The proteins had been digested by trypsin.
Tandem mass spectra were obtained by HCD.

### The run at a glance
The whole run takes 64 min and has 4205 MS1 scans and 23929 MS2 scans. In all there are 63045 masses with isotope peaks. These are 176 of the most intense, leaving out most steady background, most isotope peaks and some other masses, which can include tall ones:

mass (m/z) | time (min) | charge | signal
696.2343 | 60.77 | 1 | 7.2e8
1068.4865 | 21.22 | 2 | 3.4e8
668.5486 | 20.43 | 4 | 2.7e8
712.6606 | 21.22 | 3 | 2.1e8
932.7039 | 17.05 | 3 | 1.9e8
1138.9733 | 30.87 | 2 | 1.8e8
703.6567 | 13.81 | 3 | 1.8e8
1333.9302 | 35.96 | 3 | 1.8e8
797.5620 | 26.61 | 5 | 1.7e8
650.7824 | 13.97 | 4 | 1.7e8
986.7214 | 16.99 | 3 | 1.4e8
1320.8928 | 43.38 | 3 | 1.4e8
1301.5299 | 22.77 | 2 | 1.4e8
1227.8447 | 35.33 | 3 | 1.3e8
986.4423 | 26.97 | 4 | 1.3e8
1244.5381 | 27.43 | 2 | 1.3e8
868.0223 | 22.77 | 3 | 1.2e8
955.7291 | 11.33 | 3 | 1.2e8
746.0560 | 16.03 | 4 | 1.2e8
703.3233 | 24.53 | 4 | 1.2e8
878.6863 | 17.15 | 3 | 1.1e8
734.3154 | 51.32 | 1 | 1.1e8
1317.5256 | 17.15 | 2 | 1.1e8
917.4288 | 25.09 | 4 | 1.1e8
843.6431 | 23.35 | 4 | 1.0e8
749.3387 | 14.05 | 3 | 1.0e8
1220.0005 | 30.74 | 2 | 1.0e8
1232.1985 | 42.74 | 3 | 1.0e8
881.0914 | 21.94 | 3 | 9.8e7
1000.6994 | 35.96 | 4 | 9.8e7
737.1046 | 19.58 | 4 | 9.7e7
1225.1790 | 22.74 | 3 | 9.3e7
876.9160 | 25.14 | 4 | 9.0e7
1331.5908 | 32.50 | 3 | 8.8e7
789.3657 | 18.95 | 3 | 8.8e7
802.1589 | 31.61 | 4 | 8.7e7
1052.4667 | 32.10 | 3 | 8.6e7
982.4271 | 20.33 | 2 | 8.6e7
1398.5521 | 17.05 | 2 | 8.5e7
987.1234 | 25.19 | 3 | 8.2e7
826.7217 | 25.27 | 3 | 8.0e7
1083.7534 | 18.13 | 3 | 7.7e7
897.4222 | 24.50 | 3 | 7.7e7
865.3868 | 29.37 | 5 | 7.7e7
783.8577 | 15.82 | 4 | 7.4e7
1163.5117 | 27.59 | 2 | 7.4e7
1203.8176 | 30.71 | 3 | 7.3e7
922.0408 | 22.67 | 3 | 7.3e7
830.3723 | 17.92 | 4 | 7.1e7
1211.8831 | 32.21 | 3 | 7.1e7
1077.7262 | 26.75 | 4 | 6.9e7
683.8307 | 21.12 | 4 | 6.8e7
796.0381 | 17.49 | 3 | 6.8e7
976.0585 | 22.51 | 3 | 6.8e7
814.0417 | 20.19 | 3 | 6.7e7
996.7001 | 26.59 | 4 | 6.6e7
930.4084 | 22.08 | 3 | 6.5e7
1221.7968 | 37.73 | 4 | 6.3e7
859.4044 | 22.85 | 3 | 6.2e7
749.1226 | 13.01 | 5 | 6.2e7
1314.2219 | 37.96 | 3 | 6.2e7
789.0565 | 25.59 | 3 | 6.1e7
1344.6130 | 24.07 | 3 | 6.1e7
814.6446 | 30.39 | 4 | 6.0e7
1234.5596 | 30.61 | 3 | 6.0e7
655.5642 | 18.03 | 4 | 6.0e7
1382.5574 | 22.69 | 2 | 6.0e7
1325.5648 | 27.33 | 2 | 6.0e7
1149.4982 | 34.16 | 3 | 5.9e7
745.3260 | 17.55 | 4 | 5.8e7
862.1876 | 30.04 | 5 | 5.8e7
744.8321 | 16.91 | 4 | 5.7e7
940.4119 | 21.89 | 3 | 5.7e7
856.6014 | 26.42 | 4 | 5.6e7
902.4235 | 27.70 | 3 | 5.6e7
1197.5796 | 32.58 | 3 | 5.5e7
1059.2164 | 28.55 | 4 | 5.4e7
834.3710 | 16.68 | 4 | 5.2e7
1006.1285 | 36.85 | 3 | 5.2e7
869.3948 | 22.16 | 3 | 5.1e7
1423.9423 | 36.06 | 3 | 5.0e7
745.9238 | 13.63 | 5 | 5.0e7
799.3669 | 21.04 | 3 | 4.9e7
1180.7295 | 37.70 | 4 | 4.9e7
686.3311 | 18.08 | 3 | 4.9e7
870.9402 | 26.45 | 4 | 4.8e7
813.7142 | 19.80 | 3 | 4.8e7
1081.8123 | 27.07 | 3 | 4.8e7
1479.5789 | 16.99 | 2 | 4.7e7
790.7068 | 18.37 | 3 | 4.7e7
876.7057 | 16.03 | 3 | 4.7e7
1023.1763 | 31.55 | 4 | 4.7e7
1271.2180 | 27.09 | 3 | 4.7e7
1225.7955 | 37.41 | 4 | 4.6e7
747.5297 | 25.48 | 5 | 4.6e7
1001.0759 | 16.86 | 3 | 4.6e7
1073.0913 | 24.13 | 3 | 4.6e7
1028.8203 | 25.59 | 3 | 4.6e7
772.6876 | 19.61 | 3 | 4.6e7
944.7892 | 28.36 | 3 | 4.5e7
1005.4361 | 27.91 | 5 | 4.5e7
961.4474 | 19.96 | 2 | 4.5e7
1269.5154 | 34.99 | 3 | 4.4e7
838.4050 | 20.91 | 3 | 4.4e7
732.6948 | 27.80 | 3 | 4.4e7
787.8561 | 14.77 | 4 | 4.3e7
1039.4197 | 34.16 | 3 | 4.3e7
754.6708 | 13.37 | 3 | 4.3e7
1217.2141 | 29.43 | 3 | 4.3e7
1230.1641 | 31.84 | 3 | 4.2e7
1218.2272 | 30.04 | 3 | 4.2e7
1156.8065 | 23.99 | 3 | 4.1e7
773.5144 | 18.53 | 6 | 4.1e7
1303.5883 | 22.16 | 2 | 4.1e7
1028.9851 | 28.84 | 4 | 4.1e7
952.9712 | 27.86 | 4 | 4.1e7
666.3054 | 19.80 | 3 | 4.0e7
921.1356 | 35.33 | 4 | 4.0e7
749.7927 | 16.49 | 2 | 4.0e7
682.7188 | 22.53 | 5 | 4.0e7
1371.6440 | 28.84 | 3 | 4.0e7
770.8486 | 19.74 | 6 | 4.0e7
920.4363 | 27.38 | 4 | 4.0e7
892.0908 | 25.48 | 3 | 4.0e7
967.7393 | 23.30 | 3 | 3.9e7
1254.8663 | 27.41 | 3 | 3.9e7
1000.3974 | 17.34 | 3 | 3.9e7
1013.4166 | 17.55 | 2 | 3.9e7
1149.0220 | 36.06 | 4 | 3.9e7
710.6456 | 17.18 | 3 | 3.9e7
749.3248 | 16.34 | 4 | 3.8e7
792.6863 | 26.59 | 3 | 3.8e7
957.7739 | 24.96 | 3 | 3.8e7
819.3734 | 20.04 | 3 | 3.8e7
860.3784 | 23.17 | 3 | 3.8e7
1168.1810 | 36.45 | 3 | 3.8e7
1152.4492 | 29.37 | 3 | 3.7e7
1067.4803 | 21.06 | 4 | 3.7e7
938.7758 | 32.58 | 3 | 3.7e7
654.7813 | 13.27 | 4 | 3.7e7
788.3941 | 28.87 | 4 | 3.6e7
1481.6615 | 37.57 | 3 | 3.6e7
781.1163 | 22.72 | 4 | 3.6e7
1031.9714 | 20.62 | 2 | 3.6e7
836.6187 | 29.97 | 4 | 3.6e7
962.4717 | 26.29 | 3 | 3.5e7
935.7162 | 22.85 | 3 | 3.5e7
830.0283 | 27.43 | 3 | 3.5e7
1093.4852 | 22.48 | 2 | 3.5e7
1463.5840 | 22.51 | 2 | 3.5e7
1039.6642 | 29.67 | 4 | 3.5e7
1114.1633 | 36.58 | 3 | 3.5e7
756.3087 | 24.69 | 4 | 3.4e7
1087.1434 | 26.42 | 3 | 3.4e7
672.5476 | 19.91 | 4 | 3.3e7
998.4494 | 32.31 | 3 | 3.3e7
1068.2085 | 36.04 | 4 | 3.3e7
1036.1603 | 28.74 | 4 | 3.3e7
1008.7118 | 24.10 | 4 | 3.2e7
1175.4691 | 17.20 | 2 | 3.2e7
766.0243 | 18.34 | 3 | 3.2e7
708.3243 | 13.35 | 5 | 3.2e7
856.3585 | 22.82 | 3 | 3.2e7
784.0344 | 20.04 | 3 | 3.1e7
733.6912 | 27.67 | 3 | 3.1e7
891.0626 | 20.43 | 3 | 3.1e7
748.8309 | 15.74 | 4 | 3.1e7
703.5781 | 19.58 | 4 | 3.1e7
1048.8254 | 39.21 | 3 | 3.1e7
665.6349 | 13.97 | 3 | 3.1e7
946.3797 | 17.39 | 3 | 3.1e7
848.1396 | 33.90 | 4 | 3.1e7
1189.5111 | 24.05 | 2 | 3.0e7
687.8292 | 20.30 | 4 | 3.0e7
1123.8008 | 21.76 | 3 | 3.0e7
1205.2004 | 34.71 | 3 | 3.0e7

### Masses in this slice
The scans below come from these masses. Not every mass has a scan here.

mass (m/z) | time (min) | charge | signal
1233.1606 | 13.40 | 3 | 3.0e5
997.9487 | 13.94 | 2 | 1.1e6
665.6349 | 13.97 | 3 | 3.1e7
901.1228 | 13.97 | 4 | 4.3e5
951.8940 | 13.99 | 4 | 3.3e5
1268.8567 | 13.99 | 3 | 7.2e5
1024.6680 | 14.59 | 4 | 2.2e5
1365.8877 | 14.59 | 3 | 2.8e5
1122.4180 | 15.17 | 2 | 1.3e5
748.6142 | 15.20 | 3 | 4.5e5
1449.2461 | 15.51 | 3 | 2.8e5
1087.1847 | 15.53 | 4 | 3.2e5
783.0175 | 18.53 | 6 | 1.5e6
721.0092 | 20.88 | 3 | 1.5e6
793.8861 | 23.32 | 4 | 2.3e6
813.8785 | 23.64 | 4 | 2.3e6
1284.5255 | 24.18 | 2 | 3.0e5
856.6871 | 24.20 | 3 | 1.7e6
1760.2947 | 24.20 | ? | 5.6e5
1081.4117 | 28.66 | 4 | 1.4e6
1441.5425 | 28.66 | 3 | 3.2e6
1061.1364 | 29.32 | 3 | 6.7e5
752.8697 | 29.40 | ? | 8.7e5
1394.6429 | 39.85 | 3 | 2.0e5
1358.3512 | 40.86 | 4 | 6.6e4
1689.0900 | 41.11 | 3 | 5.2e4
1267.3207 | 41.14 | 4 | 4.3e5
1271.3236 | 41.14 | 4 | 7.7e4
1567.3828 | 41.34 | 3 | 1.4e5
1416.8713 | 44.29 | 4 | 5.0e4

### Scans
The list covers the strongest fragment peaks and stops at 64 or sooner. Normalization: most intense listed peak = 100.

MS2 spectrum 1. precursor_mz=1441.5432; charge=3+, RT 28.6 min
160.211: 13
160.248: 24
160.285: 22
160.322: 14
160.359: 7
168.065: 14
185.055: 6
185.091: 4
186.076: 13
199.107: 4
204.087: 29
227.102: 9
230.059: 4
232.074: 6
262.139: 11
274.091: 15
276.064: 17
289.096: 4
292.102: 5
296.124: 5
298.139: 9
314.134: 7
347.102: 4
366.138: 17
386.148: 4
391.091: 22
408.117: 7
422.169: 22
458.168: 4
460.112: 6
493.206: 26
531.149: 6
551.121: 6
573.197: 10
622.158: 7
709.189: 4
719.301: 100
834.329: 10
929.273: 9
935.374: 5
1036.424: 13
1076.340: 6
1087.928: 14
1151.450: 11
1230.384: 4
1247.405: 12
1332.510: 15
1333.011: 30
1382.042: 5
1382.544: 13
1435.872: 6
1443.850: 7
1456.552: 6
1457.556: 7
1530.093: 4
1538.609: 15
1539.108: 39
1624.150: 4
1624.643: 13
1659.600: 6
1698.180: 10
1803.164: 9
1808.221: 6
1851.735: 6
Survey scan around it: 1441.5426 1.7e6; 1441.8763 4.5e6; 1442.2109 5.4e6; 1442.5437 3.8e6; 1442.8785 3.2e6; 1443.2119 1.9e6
Assignment: C[+57.0215]DDC[+57.0215]ASGYFGNPSEVGGSC[+57.0215]QPC[+57.0215]QC[+57.0215]HNNIDTTDPEAC[+57.0215]DK
Estimated confidence: very strong, 99%
Interpreted peaks: internal PS (185.091), internal PE-CO (199.107), internal PE (227.102), internal C[+57.0215]A (232.074), y2 (262.139), b2 (276.064), internal C[+57.0215]Q (289.096), internal PSE-H2O (296.124), internal PEA (298.139), internal PSE (314.134), internal DC[+57.0215]A (347.102), internal C[+57.0215]QP (386.148), b3 (391.091), y3 (422.169), internal PEAC[+57.0215] (458.168), y4 (493.206), b4 (551.121), internal PEAC[+57.0215]D (573.197), b5 (622.158), b6 (709.189), y6 (719.301), y7 (834.329), b8 (929.273), y8 (935.374), y9 (1036.424), b9 (1076.340), y18^2 (1087.928), y10 (1151.450), b11-NH3 (1230.384), b11 (1247.405), y23^2 (1332.510), y23^2+i (1333.011), y24^2 (1382.042), y24^2+i (1382.544), p-NH3^3 (1435.872), y27-NH3^2 (1530.093), y27^2 (1538.609), y27^2+i (1539.108), y29^2 (1624.150), y29^2+i (1624.643), b15 (1659.600)

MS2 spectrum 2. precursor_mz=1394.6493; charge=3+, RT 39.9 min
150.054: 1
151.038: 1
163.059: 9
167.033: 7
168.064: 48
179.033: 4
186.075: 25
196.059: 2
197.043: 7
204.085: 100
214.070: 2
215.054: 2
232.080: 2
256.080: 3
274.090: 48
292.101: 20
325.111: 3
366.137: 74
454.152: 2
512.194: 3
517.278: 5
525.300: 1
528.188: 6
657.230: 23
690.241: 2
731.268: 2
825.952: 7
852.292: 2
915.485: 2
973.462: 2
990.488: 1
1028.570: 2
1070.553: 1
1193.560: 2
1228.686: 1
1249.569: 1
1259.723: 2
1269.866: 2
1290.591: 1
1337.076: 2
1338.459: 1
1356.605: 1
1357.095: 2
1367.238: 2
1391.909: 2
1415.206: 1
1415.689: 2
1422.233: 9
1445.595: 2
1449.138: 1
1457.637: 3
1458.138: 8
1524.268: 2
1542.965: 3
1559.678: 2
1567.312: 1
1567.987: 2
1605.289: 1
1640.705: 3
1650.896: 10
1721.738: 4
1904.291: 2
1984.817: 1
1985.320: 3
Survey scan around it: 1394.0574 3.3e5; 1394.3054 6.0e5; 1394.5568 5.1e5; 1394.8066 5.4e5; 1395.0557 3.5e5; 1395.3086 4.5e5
Assignment: unknown

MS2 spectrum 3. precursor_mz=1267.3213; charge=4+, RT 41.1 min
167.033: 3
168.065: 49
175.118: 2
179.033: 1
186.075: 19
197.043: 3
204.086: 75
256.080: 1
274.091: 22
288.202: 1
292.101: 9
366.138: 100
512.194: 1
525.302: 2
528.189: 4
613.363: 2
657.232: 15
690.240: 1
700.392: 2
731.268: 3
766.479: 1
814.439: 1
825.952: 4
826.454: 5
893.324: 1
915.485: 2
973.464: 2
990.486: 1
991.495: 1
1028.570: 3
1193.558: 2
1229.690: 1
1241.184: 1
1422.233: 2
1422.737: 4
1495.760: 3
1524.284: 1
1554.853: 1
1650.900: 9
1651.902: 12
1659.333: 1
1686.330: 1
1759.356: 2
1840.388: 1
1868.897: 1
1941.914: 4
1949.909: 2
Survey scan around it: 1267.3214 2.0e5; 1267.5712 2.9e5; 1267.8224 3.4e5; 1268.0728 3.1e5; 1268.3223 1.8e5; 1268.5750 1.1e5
Assignment: no reliable match

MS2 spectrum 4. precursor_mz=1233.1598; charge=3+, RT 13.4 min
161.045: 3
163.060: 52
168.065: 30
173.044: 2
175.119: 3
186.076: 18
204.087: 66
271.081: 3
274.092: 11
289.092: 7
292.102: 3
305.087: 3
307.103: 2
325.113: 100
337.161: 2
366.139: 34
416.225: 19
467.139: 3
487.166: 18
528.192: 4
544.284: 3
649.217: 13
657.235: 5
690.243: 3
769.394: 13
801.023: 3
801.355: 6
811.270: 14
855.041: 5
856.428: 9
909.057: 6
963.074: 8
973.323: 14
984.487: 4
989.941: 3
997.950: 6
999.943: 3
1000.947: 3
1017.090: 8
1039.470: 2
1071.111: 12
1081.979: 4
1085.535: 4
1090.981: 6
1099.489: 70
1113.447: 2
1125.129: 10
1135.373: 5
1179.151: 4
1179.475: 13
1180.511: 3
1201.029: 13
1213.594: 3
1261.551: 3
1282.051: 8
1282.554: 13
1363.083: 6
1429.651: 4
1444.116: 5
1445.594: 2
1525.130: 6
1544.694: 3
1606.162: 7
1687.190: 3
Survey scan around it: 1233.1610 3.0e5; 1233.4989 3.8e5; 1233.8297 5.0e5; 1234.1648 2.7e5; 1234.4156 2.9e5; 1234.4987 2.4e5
Assignment: AQHNDSEQTQSPQQPGSR with an N-glycan of about 1703 Da, composition not settled
Estimated confidence: strong, 90%
Interpreted peaks: ox HexNAc-2H2O (168.065), y1 (175.119), ox HexNAc-H2O (186.076), ox HexNAc (204.087), b3 (337.161), ox HexHexNAc (366.139), y4 (416.225), ox Hex2HexNAc (528.192), y5 (544.284), y7 (769.394), Y2^3 (801.023), Y2^3+i (801.355), Y3^3 (855.041), y8 (856.428), Y4^3 (909.057), Y5^3 (963.074), y9 (984.487), Y0^2 (997.950), y10 (1085.535), Y1^2 (1099.489), Y2^2 (1201.029), y11 (1213.594), Y3^2 (1282.051), Y3^2+i (1282.554), Y4^2 (1363.083), Y5^2 (1444.116), y14 (1544.694)

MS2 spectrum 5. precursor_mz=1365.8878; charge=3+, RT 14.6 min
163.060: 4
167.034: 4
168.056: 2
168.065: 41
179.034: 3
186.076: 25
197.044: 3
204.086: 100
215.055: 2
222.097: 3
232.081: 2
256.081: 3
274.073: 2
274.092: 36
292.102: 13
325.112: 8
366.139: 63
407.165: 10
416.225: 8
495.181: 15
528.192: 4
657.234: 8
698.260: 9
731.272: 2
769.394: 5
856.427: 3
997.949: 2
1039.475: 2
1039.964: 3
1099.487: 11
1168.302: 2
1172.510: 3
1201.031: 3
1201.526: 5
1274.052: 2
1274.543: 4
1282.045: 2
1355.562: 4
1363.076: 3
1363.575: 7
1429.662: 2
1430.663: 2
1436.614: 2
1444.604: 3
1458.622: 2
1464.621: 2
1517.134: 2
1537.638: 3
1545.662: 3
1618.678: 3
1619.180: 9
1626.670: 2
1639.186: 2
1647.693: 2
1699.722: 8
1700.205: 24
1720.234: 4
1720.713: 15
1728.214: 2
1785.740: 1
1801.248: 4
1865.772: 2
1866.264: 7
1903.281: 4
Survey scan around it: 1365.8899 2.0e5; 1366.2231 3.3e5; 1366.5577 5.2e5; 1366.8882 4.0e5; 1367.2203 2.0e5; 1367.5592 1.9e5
Assignment: AQHN[+2100.7615]DSEQTQSPQQPGSR
Estimated confidence: strong, 90%
Interpreted peaks: ox HexNAc-2H2O (168.065), ox HexNAc-H2O (186.076), ox HexNAc (204.086), ox NeuAc-H2O (274.092), ox NeuAc (292.102), ox HexHexNAc (366.139), y4 (416.225), ox Hex2HexNAc (528.192), ox HexHexNAcNeuAc (657.234), y7 (769.394), y8 (856.427), Y0^2 (997.949), Y1^2 (1099.487), Y1+Fuc^2 (1172.510), Y2^2 (1201.031), Y2^2+i (1201.526), Y2+Fuc^2 (1274.052), Y2+Fuc^2+i (1274.543), Y3^2 (1282.045), Y4^2 (1363.076), Y4^2+i (1363.575), y13 (1429.662), y13+i (1430.663)

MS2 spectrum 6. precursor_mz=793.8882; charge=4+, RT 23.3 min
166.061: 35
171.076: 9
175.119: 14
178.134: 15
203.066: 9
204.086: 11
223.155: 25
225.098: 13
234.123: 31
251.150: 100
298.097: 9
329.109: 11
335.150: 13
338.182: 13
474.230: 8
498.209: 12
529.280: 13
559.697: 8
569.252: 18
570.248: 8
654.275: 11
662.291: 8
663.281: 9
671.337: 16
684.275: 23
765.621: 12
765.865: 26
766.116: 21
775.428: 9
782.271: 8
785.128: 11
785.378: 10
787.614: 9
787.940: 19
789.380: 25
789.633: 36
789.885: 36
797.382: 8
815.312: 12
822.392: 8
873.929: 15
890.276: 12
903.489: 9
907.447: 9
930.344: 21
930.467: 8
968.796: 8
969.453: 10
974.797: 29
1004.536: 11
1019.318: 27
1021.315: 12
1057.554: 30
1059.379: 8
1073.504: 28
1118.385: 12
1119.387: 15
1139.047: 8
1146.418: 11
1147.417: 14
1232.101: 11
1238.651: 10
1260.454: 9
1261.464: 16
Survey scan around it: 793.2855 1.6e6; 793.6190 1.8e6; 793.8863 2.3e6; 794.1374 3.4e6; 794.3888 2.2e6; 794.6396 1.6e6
Assignment: LHSDSGISVDSQSLHDQQPHTQTASGQALK
Estimated confidence: strong, 90%
Interpreted peaks: a2 (223.155), b2 (251.150), b3 (338.182), y29^4 (765.621), y29^4+i (765.865), y29^4+2i (766.116), y8 (775.428), p-H2O^4 (789.380), p-NH3^4 (789.633), p-NH3^4+i (789.885), b8 (797.382), y16^2 (873.929), y9 (903.489), y26^3 (907.447), y17^2 (930.467), y28^3 (974.797), y10 (1004.536), y21^2 (1139.047), y23^2 (1232.101), y12 (1238.651)
Looks chimeric with: HC[+57.0215]EC[+57.0215]STDEVNSEDMDAYC[+57.0215]R, 3+, precursor 793.28. Ions: y1 (175.119), b2 (298.097), y2 (335.150), y3 (498.209), y4 (569.252), y5 (684.275), y6 (815.312), b7 (890.276), y7 (930.344), b8 (1019.318), y8 (1059.379), b9 (1118.385), y9 (1146.418), y10 (1260.454)

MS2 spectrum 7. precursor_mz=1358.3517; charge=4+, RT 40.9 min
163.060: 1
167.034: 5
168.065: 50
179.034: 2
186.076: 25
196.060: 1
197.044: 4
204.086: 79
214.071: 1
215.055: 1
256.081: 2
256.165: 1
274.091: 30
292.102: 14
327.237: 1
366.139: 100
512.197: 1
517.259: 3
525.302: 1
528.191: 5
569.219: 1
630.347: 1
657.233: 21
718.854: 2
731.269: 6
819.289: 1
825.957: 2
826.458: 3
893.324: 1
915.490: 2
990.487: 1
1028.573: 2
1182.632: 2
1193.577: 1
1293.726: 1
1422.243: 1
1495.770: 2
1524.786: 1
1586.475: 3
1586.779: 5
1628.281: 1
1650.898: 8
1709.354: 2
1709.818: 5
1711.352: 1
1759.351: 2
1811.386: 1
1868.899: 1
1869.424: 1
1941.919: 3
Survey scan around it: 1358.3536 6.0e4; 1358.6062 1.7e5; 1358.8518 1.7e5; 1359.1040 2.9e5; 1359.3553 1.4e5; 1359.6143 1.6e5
Assignment: no peptide assigned

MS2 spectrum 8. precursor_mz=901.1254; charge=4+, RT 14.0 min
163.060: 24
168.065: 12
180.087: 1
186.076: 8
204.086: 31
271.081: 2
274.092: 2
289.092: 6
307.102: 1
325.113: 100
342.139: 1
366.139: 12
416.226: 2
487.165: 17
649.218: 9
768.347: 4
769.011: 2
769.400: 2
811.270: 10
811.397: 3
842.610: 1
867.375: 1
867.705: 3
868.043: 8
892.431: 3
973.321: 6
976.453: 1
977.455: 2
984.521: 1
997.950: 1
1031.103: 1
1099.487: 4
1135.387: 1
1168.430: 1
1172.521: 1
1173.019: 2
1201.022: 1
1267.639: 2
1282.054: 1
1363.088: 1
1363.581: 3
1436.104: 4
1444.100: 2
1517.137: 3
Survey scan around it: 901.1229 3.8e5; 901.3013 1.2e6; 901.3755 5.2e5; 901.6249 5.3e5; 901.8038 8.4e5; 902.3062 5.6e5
Assignment: none found

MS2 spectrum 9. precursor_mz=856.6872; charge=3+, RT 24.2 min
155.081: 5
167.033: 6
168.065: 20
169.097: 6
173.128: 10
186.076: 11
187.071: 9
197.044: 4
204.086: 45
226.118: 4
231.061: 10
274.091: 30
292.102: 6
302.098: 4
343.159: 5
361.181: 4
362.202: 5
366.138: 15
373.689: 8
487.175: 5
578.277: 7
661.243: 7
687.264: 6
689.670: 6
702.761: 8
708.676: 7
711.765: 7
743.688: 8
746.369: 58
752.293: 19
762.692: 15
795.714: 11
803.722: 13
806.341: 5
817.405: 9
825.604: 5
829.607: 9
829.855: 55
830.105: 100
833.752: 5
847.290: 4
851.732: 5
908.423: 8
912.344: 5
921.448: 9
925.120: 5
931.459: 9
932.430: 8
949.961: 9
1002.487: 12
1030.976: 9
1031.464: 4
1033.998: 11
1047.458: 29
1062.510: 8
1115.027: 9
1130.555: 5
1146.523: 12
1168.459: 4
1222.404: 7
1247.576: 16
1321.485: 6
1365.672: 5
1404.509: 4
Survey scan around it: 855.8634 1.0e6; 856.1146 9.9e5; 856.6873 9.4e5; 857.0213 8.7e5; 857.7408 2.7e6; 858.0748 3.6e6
Assignment: N[+0.9840]DAGQAEC[+57.0215]SC[+57.0215]QVTVDDAPASENTK
Estimated confidence: very strong, 98%
Interpreted peaks: b2 (231.061), b3 (302.098), y3 (362.202), y7^2 (373.689), b5 (487.175), y5 (578.277), b7 (687.264), y7 (746.369), y8 (817.405), b8 (847.290), y9 (932.430), y10 (1047.458), y11 (1146.523), b11 (1222.404), y12 (1247.576), b12 (1321.485), b13-H2O (1404.509)

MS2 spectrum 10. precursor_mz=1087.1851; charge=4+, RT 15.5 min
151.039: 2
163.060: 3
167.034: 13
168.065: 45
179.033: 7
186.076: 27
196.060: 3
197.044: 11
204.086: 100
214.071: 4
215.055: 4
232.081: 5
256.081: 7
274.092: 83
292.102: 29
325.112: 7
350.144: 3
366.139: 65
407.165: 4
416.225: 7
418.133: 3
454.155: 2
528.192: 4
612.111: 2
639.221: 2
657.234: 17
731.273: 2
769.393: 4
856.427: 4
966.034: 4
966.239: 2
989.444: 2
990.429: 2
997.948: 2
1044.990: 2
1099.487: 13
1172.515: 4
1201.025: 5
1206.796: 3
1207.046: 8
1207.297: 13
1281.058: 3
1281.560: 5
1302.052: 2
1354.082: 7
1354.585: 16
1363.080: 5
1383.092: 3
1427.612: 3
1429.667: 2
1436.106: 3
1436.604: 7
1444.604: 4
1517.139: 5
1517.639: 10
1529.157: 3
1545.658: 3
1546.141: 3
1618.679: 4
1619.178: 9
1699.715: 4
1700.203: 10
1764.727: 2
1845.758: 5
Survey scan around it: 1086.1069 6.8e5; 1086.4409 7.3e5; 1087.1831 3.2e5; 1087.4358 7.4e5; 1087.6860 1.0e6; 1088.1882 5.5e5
Assignment: AQHN[+2350.8304]DSEQTQSPQQPGSR
Estimated confidence: strong, 90%
Interpreted peaks: ox HexNAc-2H2O (168.065), ox HexNAc-H2O (186.076), ox HexNAc (204.086), ox NeuAc-H2O (274.092), ox NeuAc (292.102), ox HexHexNAc (366.139), y4 (416.225), ox Hex2HexNAc (528.192), ox HexHexNAcNeuAc (657.234), y7 (769.393), y8 (856.427), Y0^2 (997.948), Y1^2 (1099.487), Y1+Fuc^2 (1172.515), Y2^2 (1201.025), Y4^2 (1363.080), y13 (1429.667)

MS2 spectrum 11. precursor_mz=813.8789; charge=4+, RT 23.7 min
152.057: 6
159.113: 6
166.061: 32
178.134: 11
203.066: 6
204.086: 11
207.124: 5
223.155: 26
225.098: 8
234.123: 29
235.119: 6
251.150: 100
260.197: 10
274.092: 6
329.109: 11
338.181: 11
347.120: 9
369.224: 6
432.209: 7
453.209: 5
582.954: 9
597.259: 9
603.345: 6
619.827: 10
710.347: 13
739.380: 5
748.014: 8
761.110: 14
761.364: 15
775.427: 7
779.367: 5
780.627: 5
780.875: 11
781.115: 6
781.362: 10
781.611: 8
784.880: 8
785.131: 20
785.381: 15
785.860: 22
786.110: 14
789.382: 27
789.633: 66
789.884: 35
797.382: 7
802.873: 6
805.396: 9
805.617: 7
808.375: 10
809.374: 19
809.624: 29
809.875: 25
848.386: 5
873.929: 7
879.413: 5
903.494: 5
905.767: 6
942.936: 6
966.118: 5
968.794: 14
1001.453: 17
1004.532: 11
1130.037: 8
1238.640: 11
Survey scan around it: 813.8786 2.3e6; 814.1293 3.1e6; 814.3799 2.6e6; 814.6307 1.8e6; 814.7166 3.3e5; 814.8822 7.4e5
Relative to scan 6, the neutral mass is about 79.96 Da heavier. Recurring here: scan 6's b2, b3, b8, y8, y9, y10, y12 and y16^2. Moved by the same mass, divided by the ion's charge: scan 6's y28^3 to 1001.453.
Assignment: LHSDSGISVDS[+79.9663]QSLHDQQPHTQTASGQALK
Estimated confidence: weak, 55%
Lower-ranked matches: LHSDSGISVDSQS[+79.9663]LHDQQPHTQTASGQALK [weak, 40%]
The fragments leave the site open.
Interpreted peaks, assuming the first: internal SD (203.066), internal PH-CO (207.124), a2 (223.155), internal HS (225.098), internal PH (235.119), b2 (251.150), y2 (260.197), b3 (338.181), internal SDSG (347.120), b4 (453.209), y16^3 (582.954), b6 (597.259), y6 (603.345), y12^2 (619.827), b7 (710.347), y14-NH3^2 (739.380), y20^3 (748.014), y8 (775.427), b8-H2O (779.367), p-H3PO4^4 (789.382), p-H3PO4^4+i (789.633), p-H3PO4^4+2i (789.884), b8 (797.382), y15^2 (805.396), p-H2O^4 (809.374), p-NH3^4 (809.624), p-NH3^4+i (809.875), y23^3 (848.386), y16^2 (873.929), y9 (903.494), y28^3 (1001.453), y10 (1004.532), y21-H3PO4^2 (1130.037), y12 (1238.640)

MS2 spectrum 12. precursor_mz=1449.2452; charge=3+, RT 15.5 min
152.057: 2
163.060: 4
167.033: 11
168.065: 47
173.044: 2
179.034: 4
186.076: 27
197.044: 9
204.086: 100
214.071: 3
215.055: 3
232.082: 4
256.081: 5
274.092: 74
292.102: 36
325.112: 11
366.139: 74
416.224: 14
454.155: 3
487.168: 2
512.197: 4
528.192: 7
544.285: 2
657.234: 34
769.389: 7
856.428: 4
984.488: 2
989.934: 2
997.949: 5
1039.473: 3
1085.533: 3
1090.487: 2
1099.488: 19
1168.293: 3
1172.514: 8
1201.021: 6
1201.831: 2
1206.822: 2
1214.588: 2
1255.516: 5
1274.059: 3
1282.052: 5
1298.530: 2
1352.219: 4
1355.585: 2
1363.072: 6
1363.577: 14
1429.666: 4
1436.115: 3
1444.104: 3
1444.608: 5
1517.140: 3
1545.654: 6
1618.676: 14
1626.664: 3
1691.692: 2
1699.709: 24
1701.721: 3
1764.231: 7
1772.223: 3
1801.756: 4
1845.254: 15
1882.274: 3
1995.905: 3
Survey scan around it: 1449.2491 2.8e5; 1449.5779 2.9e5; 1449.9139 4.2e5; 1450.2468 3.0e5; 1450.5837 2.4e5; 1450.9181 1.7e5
Assignment: AQHN[+2350.8304]DSEQTQSPQQPGSR
Estimated confidence: strong, 90%
Interpreted peaks: ox HexNAc-2H2O (168.065), ox HexNAc-H2O (186.076), ox HexNAc (204.086), ox NeuAc-H2O (274.092), ox NeuAc (292.102), ox HexHexNAc (366.139), y4 (416.224), ox HexHexNAcFuc (512.197), ox Hex2HexNAc (528.192), y5 (544.285), ox HexHexNAcNeuAc (657.234), y7 (769.389), y8 (856.428), y9 (984.488), Y0^2 (997.949), y10 (1085.533), Y1^2 (1099.488), Y1+Fuc^2 (1172.514), Y2^2 (1201.021), Y2+Fuc^2 (1274.059), Y3^2 (1282.052), Y4^2 (1363.072), Y4^2+i (1363.577), y13 (1429.666), Y5^2 (1444.104), Y5^2+i (1444.608)

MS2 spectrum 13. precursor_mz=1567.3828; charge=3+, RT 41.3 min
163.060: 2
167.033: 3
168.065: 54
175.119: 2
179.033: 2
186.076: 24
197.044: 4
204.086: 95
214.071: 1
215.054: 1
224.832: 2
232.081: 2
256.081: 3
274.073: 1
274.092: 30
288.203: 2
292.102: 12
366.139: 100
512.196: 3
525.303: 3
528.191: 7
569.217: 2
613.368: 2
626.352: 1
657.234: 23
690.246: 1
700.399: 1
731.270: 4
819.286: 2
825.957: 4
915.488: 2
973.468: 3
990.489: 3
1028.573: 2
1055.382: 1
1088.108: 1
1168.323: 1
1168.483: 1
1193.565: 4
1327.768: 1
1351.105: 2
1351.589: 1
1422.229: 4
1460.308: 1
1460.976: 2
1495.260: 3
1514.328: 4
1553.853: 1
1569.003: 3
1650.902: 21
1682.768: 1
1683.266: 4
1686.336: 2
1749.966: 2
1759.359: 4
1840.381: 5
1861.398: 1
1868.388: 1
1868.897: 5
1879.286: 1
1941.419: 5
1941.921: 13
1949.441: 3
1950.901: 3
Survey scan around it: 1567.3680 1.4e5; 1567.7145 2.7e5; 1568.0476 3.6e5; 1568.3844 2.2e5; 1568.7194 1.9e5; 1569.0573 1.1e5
Assignment: SN[+2059.7349]YTPITNVPPEVTVLTNSPVELR
Estimated confidence: strong, 90%
Interpreted peaks: ox HexNAc-2H2O (168.065), y1 (175.119), ox HexNAc-H2O (186.076), ox HexNAc (204.086), ox NeuAc-H2O (274.092), y2 (288.203), ox NeuAc (292.102), ox HexHexNAc (366.139), ox HexHexNAcFuc (512.196), internal PITNV (525.303), ox Hex2HexNAc (528.191), y5 (613.368), ox HexHexNAcNeuAc (657.234), y6 (700.399), y15^2 (825.957), y8 (915.488), b9-NH3 (973.468), b9 (990.489), y9 (1028.573), y20^2 (1088.108), y12 (1327.768), Y1^2 (1422.229), Y1+Fuc^2 (1495.260), y14 (1553.853), y15 (1650.902), y16 (1749.966)

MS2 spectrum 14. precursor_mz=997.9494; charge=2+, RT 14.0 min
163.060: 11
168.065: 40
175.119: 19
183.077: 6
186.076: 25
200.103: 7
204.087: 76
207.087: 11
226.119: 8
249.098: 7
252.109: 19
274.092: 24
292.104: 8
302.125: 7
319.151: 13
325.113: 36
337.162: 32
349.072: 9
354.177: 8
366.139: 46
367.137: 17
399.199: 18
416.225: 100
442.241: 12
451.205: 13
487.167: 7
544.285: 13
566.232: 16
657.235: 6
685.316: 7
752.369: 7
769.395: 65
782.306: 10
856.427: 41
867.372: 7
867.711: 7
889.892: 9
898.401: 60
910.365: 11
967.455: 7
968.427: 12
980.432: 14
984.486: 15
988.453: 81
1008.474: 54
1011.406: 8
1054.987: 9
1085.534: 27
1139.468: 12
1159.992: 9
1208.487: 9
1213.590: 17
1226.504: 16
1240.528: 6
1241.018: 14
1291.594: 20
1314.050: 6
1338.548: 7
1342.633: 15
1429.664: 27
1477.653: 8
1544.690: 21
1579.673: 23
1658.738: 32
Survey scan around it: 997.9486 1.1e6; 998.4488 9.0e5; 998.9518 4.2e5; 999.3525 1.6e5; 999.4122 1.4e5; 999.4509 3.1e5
Assignment: AQHNDSEQTQSPQQPGSR
Estimated confidence: very strong, 99%
Interpreted peaks: y1 (175.119), b2-NH3 (183.077), b2 (200.103), internal PQ (226.119), internal HN (252.109), b3-H2O (319.151), b3 (337.162), internal PQQ (354.177), internal HND (367.137), y4-NH3 (399.199), y4 (416.225), b4 (451.205), y5 (544.285), b5 (566.232), y7-NH3 (752.369), y7 (769.395), b7 (782.306), y8 (856.427), b16^2 (867.372), y16-NH3^2 (889.892), y16^2 (898.401), b8 (910.365), y9-NH3 (967.455), y9 (984.486), b9 (1011.406), y10 (1085.534), b10 (1139.468), b11-H2O (1208.487), y11 (1213.590), b11 (1226.504), y12 (1342.633), y13 (1429.664), y14 (1544.690), b14 (1579.673), y15 (1658.738)

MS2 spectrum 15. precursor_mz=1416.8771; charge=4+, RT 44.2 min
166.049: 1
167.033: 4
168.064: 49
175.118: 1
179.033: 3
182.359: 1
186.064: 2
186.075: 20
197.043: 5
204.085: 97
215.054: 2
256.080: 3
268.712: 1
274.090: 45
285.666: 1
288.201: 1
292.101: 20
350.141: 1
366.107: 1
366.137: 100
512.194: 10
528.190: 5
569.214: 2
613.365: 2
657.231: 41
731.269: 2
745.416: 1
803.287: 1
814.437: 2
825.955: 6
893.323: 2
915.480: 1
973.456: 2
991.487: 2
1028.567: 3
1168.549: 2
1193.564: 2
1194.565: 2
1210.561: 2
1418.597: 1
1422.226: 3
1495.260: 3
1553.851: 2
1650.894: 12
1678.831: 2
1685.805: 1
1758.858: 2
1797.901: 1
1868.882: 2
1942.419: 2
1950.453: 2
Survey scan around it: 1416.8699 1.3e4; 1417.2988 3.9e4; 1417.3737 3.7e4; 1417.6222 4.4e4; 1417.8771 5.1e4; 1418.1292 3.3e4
Assignment: SNYTPITNVPPEVTVLTNSPVELR plus an N-glycan near 3024 Da; its composition is open
Estimated confidence: strong, 90%
Interpreted peaks: ox HexNAc-2H2O (168.064), y1 (175.118), ox HexNAc-H2O (186.075), ox HexNAc (204.085), ox NeuAc-H2O (274.090), y2 (288.201), ox NeuAc (292.101), ox HexHexNAc (366.137), ox HexHexNAcFuc (512.194), ox Hex2HexNAc (528.190), y5 (613.365), ox HexHexNAcNeuAc (657.231), y7 (814.437), y15^2 (825.955), y8 (915.480), b9-NH3 (973.456), y9 (1028.567), Y1^2 (1422.226), Y1+Fuc^2 (1495.260), y14 (1553.851), y15 (1650.894), Y4^2 (1685.805)

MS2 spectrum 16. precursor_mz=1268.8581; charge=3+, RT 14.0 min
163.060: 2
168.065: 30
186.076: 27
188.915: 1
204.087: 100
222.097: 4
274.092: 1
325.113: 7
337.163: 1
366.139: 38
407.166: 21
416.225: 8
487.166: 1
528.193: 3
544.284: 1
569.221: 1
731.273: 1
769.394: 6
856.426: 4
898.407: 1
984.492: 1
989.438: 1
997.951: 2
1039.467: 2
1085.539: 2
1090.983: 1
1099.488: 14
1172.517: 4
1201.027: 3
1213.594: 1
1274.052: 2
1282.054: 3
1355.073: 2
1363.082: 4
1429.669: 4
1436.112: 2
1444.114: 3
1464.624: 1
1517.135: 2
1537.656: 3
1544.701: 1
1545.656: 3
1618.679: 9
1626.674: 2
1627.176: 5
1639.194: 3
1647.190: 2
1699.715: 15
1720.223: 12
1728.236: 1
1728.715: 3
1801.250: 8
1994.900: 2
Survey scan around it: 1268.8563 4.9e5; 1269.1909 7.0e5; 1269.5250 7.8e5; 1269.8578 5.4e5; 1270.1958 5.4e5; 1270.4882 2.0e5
Assignment: AQHN[+1809.6661]DSEQTQSPQQPGSR
Estimated confidence: strong, 90%
Interpreted peaks: ox HexNAc-2H2O (168.065), ox HexNAc-H2O (186.076), ox HexNAc (204.087), b3 (337.163), ox HexHexNAc (366.139), y4 (416.225), ox Hex2HexNAc (528.193), y5 (544.284), y7 (769.394), y8 (856.426), y16^2 (898.407), y9 (984.492), Y0^2 (997.951), y10 (1085.539), Y1^2 (1099.488), Y1+Fuc^2 (1172.517), Y2^2 (1201.027), y11 (1213.594), Y2+Fuc^2 (1274.052), Y3^2 (1282.054), Y4^2 (1363.082), y13 (1429.669), Y5^2 (1444.114), y14 (1544.701), Y0 (1994.900)

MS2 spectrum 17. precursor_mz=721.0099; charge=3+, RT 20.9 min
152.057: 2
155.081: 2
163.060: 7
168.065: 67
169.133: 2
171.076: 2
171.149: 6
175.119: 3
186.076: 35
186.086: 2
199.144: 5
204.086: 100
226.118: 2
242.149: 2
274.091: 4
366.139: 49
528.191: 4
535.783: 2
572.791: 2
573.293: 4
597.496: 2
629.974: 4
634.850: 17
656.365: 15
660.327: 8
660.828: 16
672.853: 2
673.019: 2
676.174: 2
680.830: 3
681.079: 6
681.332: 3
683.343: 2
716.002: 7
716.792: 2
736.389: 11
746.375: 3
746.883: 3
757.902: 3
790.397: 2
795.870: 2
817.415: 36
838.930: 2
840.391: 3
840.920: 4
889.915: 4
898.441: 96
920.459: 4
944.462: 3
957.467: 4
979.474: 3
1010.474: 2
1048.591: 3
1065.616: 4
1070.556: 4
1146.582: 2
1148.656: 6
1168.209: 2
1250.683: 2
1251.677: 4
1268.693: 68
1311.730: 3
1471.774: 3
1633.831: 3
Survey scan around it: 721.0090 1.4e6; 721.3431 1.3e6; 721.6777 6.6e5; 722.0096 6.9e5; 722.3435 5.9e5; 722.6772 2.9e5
Assignment: VVLGAHNLSR with an N-glycan of about 1095 Da, composition not settled
Estimated confidence: strong, 90%
Interpreted peaks: ox HexNAc-2H2O (168.065), a2 (171.149), y1 (175.119), ox HexNAc-H2O (186.076), b2 (199.144), ox HexNAc (204.086), internal LGA (242.149), ox HexHexNAc (366.139), ox Hex2HexNAc (528.191), Y1^2 (634.850), y7-H2O (736.389), Y3^2 (817.415), Y4^2 (898.441), Y5^2 (979.474), Y0 (1065.616), Y1 (1268.693), Y2 (1471.774), Y3 (1633.831)

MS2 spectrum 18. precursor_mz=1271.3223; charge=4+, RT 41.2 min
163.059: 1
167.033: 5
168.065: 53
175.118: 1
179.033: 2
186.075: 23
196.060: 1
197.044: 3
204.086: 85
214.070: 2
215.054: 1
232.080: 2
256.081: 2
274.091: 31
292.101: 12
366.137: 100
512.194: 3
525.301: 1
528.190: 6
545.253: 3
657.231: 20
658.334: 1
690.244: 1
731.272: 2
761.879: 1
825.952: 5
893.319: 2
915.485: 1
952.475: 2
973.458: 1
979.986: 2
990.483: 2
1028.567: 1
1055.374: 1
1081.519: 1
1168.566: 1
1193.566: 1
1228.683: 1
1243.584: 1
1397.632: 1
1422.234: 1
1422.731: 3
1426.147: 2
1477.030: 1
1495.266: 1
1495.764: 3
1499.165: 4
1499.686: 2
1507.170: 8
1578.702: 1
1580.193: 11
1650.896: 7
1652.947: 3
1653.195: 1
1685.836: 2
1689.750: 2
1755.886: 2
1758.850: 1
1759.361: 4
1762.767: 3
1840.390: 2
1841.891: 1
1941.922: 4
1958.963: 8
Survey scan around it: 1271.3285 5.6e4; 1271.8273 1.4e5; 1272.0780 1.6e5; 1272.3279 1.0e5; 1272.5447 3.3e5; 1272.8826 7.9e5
Assignment: SNYTPITNVPPEVTVLTNSPVELR carrying about 2442 Da of N-glycan of unsettled composition
Estimated confidence: strong, 90%
Interpreted peaks: ox HexNAc-2H2O (168.065), y1 (175.118), ox HexNAc-H2O (186.075), ox HexNAc (204.086), ox HexHexNAc (366.137), ox HexHexNAcFuc (512.194), internal PITNV (525.301), ox Hex2HexNAc (528.190), y15^2 (825.952), y8 (915.485), b9-NH3 (973.458), b9 (990.483), y9 (1028.567), y11 (1228.683), Y1^2 (1422.234), Y1^2+i (1422.731), Y1+Fuc^2 (1495.266), Y1+Fuc^2+i (1495.764), y15 (1650.896)

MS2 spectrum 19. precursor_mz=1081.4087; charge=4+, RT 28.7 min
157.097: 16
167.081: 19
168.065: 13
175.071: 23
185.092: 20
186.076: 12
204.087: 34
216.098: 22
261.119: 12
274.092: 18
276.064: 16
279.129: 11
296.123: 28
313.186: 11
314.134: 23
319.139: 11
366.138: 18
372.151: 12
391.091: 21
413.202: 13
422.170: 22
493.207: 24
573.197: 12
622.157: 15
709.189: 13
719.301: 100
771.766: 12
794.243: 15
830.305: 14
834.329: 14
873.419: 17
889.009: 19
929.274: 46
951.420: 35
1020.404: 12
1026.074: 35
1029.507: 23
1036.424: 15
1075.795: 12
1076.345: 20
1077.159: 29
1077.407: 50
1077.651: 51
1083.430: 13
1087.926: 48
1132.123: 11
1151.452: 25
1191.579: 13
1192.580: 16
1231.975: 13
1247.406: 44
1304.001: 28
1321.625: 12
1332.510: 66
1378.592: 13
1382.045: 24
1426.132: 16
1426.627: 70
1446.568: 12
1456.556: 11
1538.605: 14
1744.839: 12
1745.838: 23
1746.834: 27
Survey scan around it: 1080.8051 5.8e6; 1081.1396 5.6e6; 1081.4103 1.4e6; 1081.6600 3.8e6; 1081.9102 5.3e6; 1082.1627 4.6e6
The same neutral mass as scan 1, in a different charge state and at about the same time. Recurring here: that scan's y6, y7, y9, y10, y18^2, y23^2, y24^2 and y27^2.
Assignment: C[+57.0215]DDC[+57.0215]ASGYFGNPSEVGGSC[+57.0215]QPC[+57.0215]QC[+57.0215]HNNIDTTDPEAC[+57.0215]DK
Estimated confidence: very strong, 99%
Interpreted peaks: internal VG (157.097), internal PS-H2O (167.081), internal PS (185.092), internal ASG (216.098), b2 (276.064), internal PSE-H2O (296.123), internal PSE (314.134), internal FGN (319.139), b3 (391.091), internal PSEV (413.202), y3 (422.170), y4 (493.207), internal PEAC[+57.0215]D (573.197), b5 (622.157), b6 (709.189), y6 (719.301), y7 (834.329), b8 (929.274), y27^3 (1026.074), y9 (1036.424), b9 (1076.345), p-NH3^4 (1077.159), p-NH3^4+i (1077.407), p-NH3^4+2i (1077.651), y18^2 (1087.926), y30^3 (1132.123), y10 (1151.452), y20^2 (1231.975), b11 (1247.406), y22^2 (1304.001), y23^2 (1332.510), y24^2 (1382.045), y25^2 (1446.568), y27^2 (1538.605)

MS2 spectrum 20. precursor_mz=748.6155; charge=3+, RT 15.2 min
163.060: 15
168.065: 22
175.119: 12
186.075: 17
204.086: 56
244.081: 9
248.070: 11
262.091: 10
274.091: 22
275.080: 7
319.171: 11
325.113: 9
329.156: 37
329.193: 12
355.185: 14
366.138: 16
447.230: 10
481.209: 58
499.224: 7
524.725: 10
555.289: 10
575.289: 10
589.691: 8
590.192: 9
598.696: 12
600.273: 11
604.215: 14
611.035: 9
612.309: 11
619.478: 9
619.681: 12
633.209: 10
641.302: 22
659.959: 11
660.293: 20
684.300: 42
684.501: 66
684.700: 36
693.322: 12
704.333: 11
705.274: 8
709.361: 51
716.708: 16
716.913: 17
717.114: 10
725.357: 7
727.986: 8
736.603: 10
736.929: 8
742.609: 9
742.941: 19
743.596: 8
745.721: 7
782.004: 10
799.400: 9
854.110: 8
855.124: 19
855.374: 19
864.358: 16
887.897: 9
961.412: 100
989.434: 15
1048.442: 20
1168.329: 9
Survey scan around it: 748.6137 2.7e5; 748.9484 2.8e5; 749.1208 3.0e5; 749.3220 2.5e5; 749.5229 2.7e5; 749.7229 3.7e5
Assignment: SC[+57.0215]NNQC[+57.0215]AC[+57.0215]NSSPC[+57.0215]EQQSGR
Estimated confidence: very strong, 99%
Interpreted peaks: y1 (175.119), b2 (248.070), y3 (319.171), y4 (447.230), y8^2 (481.209), y9^2 (524.725), y5 (575.289), b5 (604.215), y6 (704.333), y12^2 (705.274), p-H2O^3 (742.609), p-NH3^3 (742.941), y7 (864.358), y8 (961.412), y9 (1048.442)

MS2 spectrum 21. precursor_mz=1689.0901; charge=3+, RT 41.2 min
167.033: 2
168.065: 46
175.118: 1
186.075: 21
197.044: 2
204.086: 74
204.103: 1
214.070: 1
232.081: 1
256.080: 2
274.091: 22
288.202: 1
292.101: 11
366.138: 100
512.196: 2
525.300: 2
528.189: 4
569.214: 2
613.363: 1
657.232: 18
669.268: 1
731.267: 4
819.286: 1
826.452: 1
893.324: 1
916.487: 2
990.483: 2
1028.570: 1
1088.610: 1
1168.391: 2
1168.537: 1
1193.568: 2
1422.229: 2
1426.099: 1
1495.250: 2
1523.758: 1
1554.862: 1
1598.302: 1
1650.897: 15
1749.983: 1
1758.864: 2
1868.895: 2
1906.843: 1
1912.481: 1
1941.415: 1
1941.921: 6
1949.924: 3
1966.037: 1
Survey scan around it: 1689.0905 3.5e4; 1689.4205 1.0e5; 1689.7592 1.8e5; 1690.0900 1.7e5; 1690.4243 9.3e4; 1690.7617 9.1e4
Assignment: SN[+2424.8671]YTPITNVPPEVTVLTNSPVELR
Estimated confidence: strong, 90%
Interpreted peaks: ox HexNAc-2H2O (168.065), y1 (175.118), ox HexNAc-H2O (186.075), ox HexNAc (204.086), ox NeuAc-H2O (274.091), y2 (288.202), ox NeuAc (292.101), ox HexHexNAc (366.138), ox HexHexNAcFuc (512.196), internal PITNV (525.300), ox Hex2HexNAc (528.189), y5 (613.363), ox HexHexNAcNeuAc (657.232), b9 (990.483), y9 (1028.570), Y1^2 (1422.229), Y1+Fuc^2 (1495.250), Y2^2 (1523.758), y15 (1650.897), y16 (1749.983)

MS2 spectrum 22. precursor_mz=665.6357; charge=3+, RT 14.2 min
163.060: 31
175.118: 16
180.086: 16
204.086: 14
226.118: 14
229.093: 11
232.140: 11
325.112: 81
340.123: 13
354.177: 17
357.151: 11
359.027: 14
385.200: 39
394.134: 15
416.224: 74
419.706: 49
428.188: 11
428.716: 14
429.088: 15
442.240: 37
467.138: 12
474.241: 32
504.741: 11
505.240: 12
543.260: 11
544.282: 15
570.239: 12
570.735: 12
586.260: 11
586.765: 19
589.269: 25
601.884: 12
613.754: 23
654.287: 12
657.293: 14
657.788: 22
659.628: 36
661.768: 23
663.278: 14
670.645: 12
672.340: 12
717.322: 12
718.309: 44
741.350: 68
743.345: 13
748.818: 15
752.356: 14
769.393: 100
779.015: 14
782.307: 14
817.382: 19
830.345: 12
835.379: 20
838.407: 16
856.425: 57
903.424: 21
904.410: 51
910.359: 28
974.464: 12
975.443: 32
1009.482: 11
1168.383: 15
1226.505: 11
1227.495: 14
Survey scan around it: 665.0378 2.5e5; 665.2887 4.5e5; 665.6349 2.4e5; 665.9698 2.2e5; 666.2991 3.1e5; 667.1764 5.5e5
The same neutral mass as scan 14, at another charge and at about the same time. Recurring here: scan 14's b7, b8, b11, y1, y4, y5, y7 and y8.
Assignment: AQHNDSEQTQSPQQPGSR
Estimated confidence: strong, 90%
Interpreted peaks: y1 (175.118), internal PQQ (354.177), y7^2 (385.200), y4 (416.224), y8^2 (428.716), y5 (544.282), b10^2 (570.239), b11^2 (613.754), p-H2O^3 (659.628), y6 (672.340), y7 (769.393), b7 (782.307), b15-NH3^2 (830.345), y8-H2O (838.407), y8 (856.425), b8 (910.359), b11 (1226.505)

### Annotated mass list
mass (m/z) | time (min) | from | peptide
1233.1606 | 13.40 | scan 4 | AQHNDSEQTQSPQQPGSR with an N-glycan of about 1703 Da, composition not settled
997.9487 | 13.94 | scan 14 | AQHNDSEQTQSPQQPGSR
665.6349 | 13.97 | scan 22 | AQHNDSEQTQSPQQPGSR
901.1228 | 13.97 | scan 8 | unassigned
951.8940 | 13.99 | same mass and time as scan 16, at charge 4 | AQHN[+1809.6661]DSEQTQSPQQPGSR
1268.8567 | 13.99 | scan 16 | AQHN[+1809.6661]DSEQTQSPQQPGSR
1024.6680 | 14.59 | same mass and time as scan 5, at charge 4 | AQHN[+2100.7615]DSEQTQSPQQPGSR
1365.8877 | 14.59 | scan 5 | AQHN[+2100.7615]DSEQTQSPQQPGSR
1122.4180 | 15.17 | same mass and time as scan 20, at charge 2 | SC[+57.0215]NNQC[+57.0215]AC[+57.0215]NSSPC[+57.0215]EQQSGR
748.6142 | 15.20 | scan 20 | SC[+57.0215]NNQC[+57.0215]AC[+57.0215]NSSPC[+57.0215]EQQSGR
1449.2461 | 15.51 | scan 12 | AQHN[+2350.8304]DSEQTQSPQQPGSR
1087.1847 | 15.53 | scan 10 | AQHN[+2350.8304]DSEQTQSPQQPGSR
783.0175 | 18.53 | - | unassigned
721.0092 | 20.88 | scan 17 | VVLGAHNLSR carrying about 1095 Da of N-glycan of unsettled composition
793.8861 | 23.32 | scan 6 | LHSDSGISVDSQSLHDQQPHTQTASGQALK
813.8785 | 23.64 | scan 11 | LHSDSGISVDS[+79.9663]QSLHDQQPHTQTASGQALK (site uncertain)
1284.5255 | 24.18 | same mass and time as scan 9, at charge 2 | N[+0.9840]DAGQAEC[+57.0215]SC[+57.0215]QVTVDDAPASENTK
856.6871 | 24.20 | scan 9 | N[+0.9840]DAGQAEC[+57.0215]SC[+57.0215]QVTVDDAPASENTK
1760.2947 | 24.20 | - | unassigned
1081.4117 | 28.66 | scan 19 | C[+57.0215]DDC[+57.0215]ASGYFGNPSEVGGSC[+57.0215]QPC[+57.0215]QC[+57.0215]HNNIDTTDPEAC[+57.0215]DK
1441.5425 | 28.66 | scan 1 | C[+57.0215]DDC[+57.0215]ASGYFGNPSEVGGSC[+57.0215]QPC[+57.0215]QC[+57.0215]HNNIDTTDPEAC[+57.0215]DK
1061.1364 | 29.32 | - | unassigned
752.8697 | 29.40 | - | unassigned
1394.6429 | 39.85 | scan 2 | unassigned
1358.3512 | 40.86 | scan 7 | unassigned
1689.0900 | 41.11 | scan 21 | SN[+2424.8671]YTPITNVPPEVTVLTNSPVELR
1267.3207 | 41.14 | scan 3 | unassigned
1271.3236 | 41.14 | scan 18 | SNYTPITNVPPEVTVLTNSPVELR plus an N-glycan near 2442 Da; its composition is open
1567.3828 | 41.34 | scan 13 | SN[+2059.7349]YTPITNVPPEVTVLTNSPVELR
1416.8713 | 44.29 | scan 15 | SNYTPITNVPPEVTVLTNSPVELR with an N-glycan of about 3024 Da, composition not settled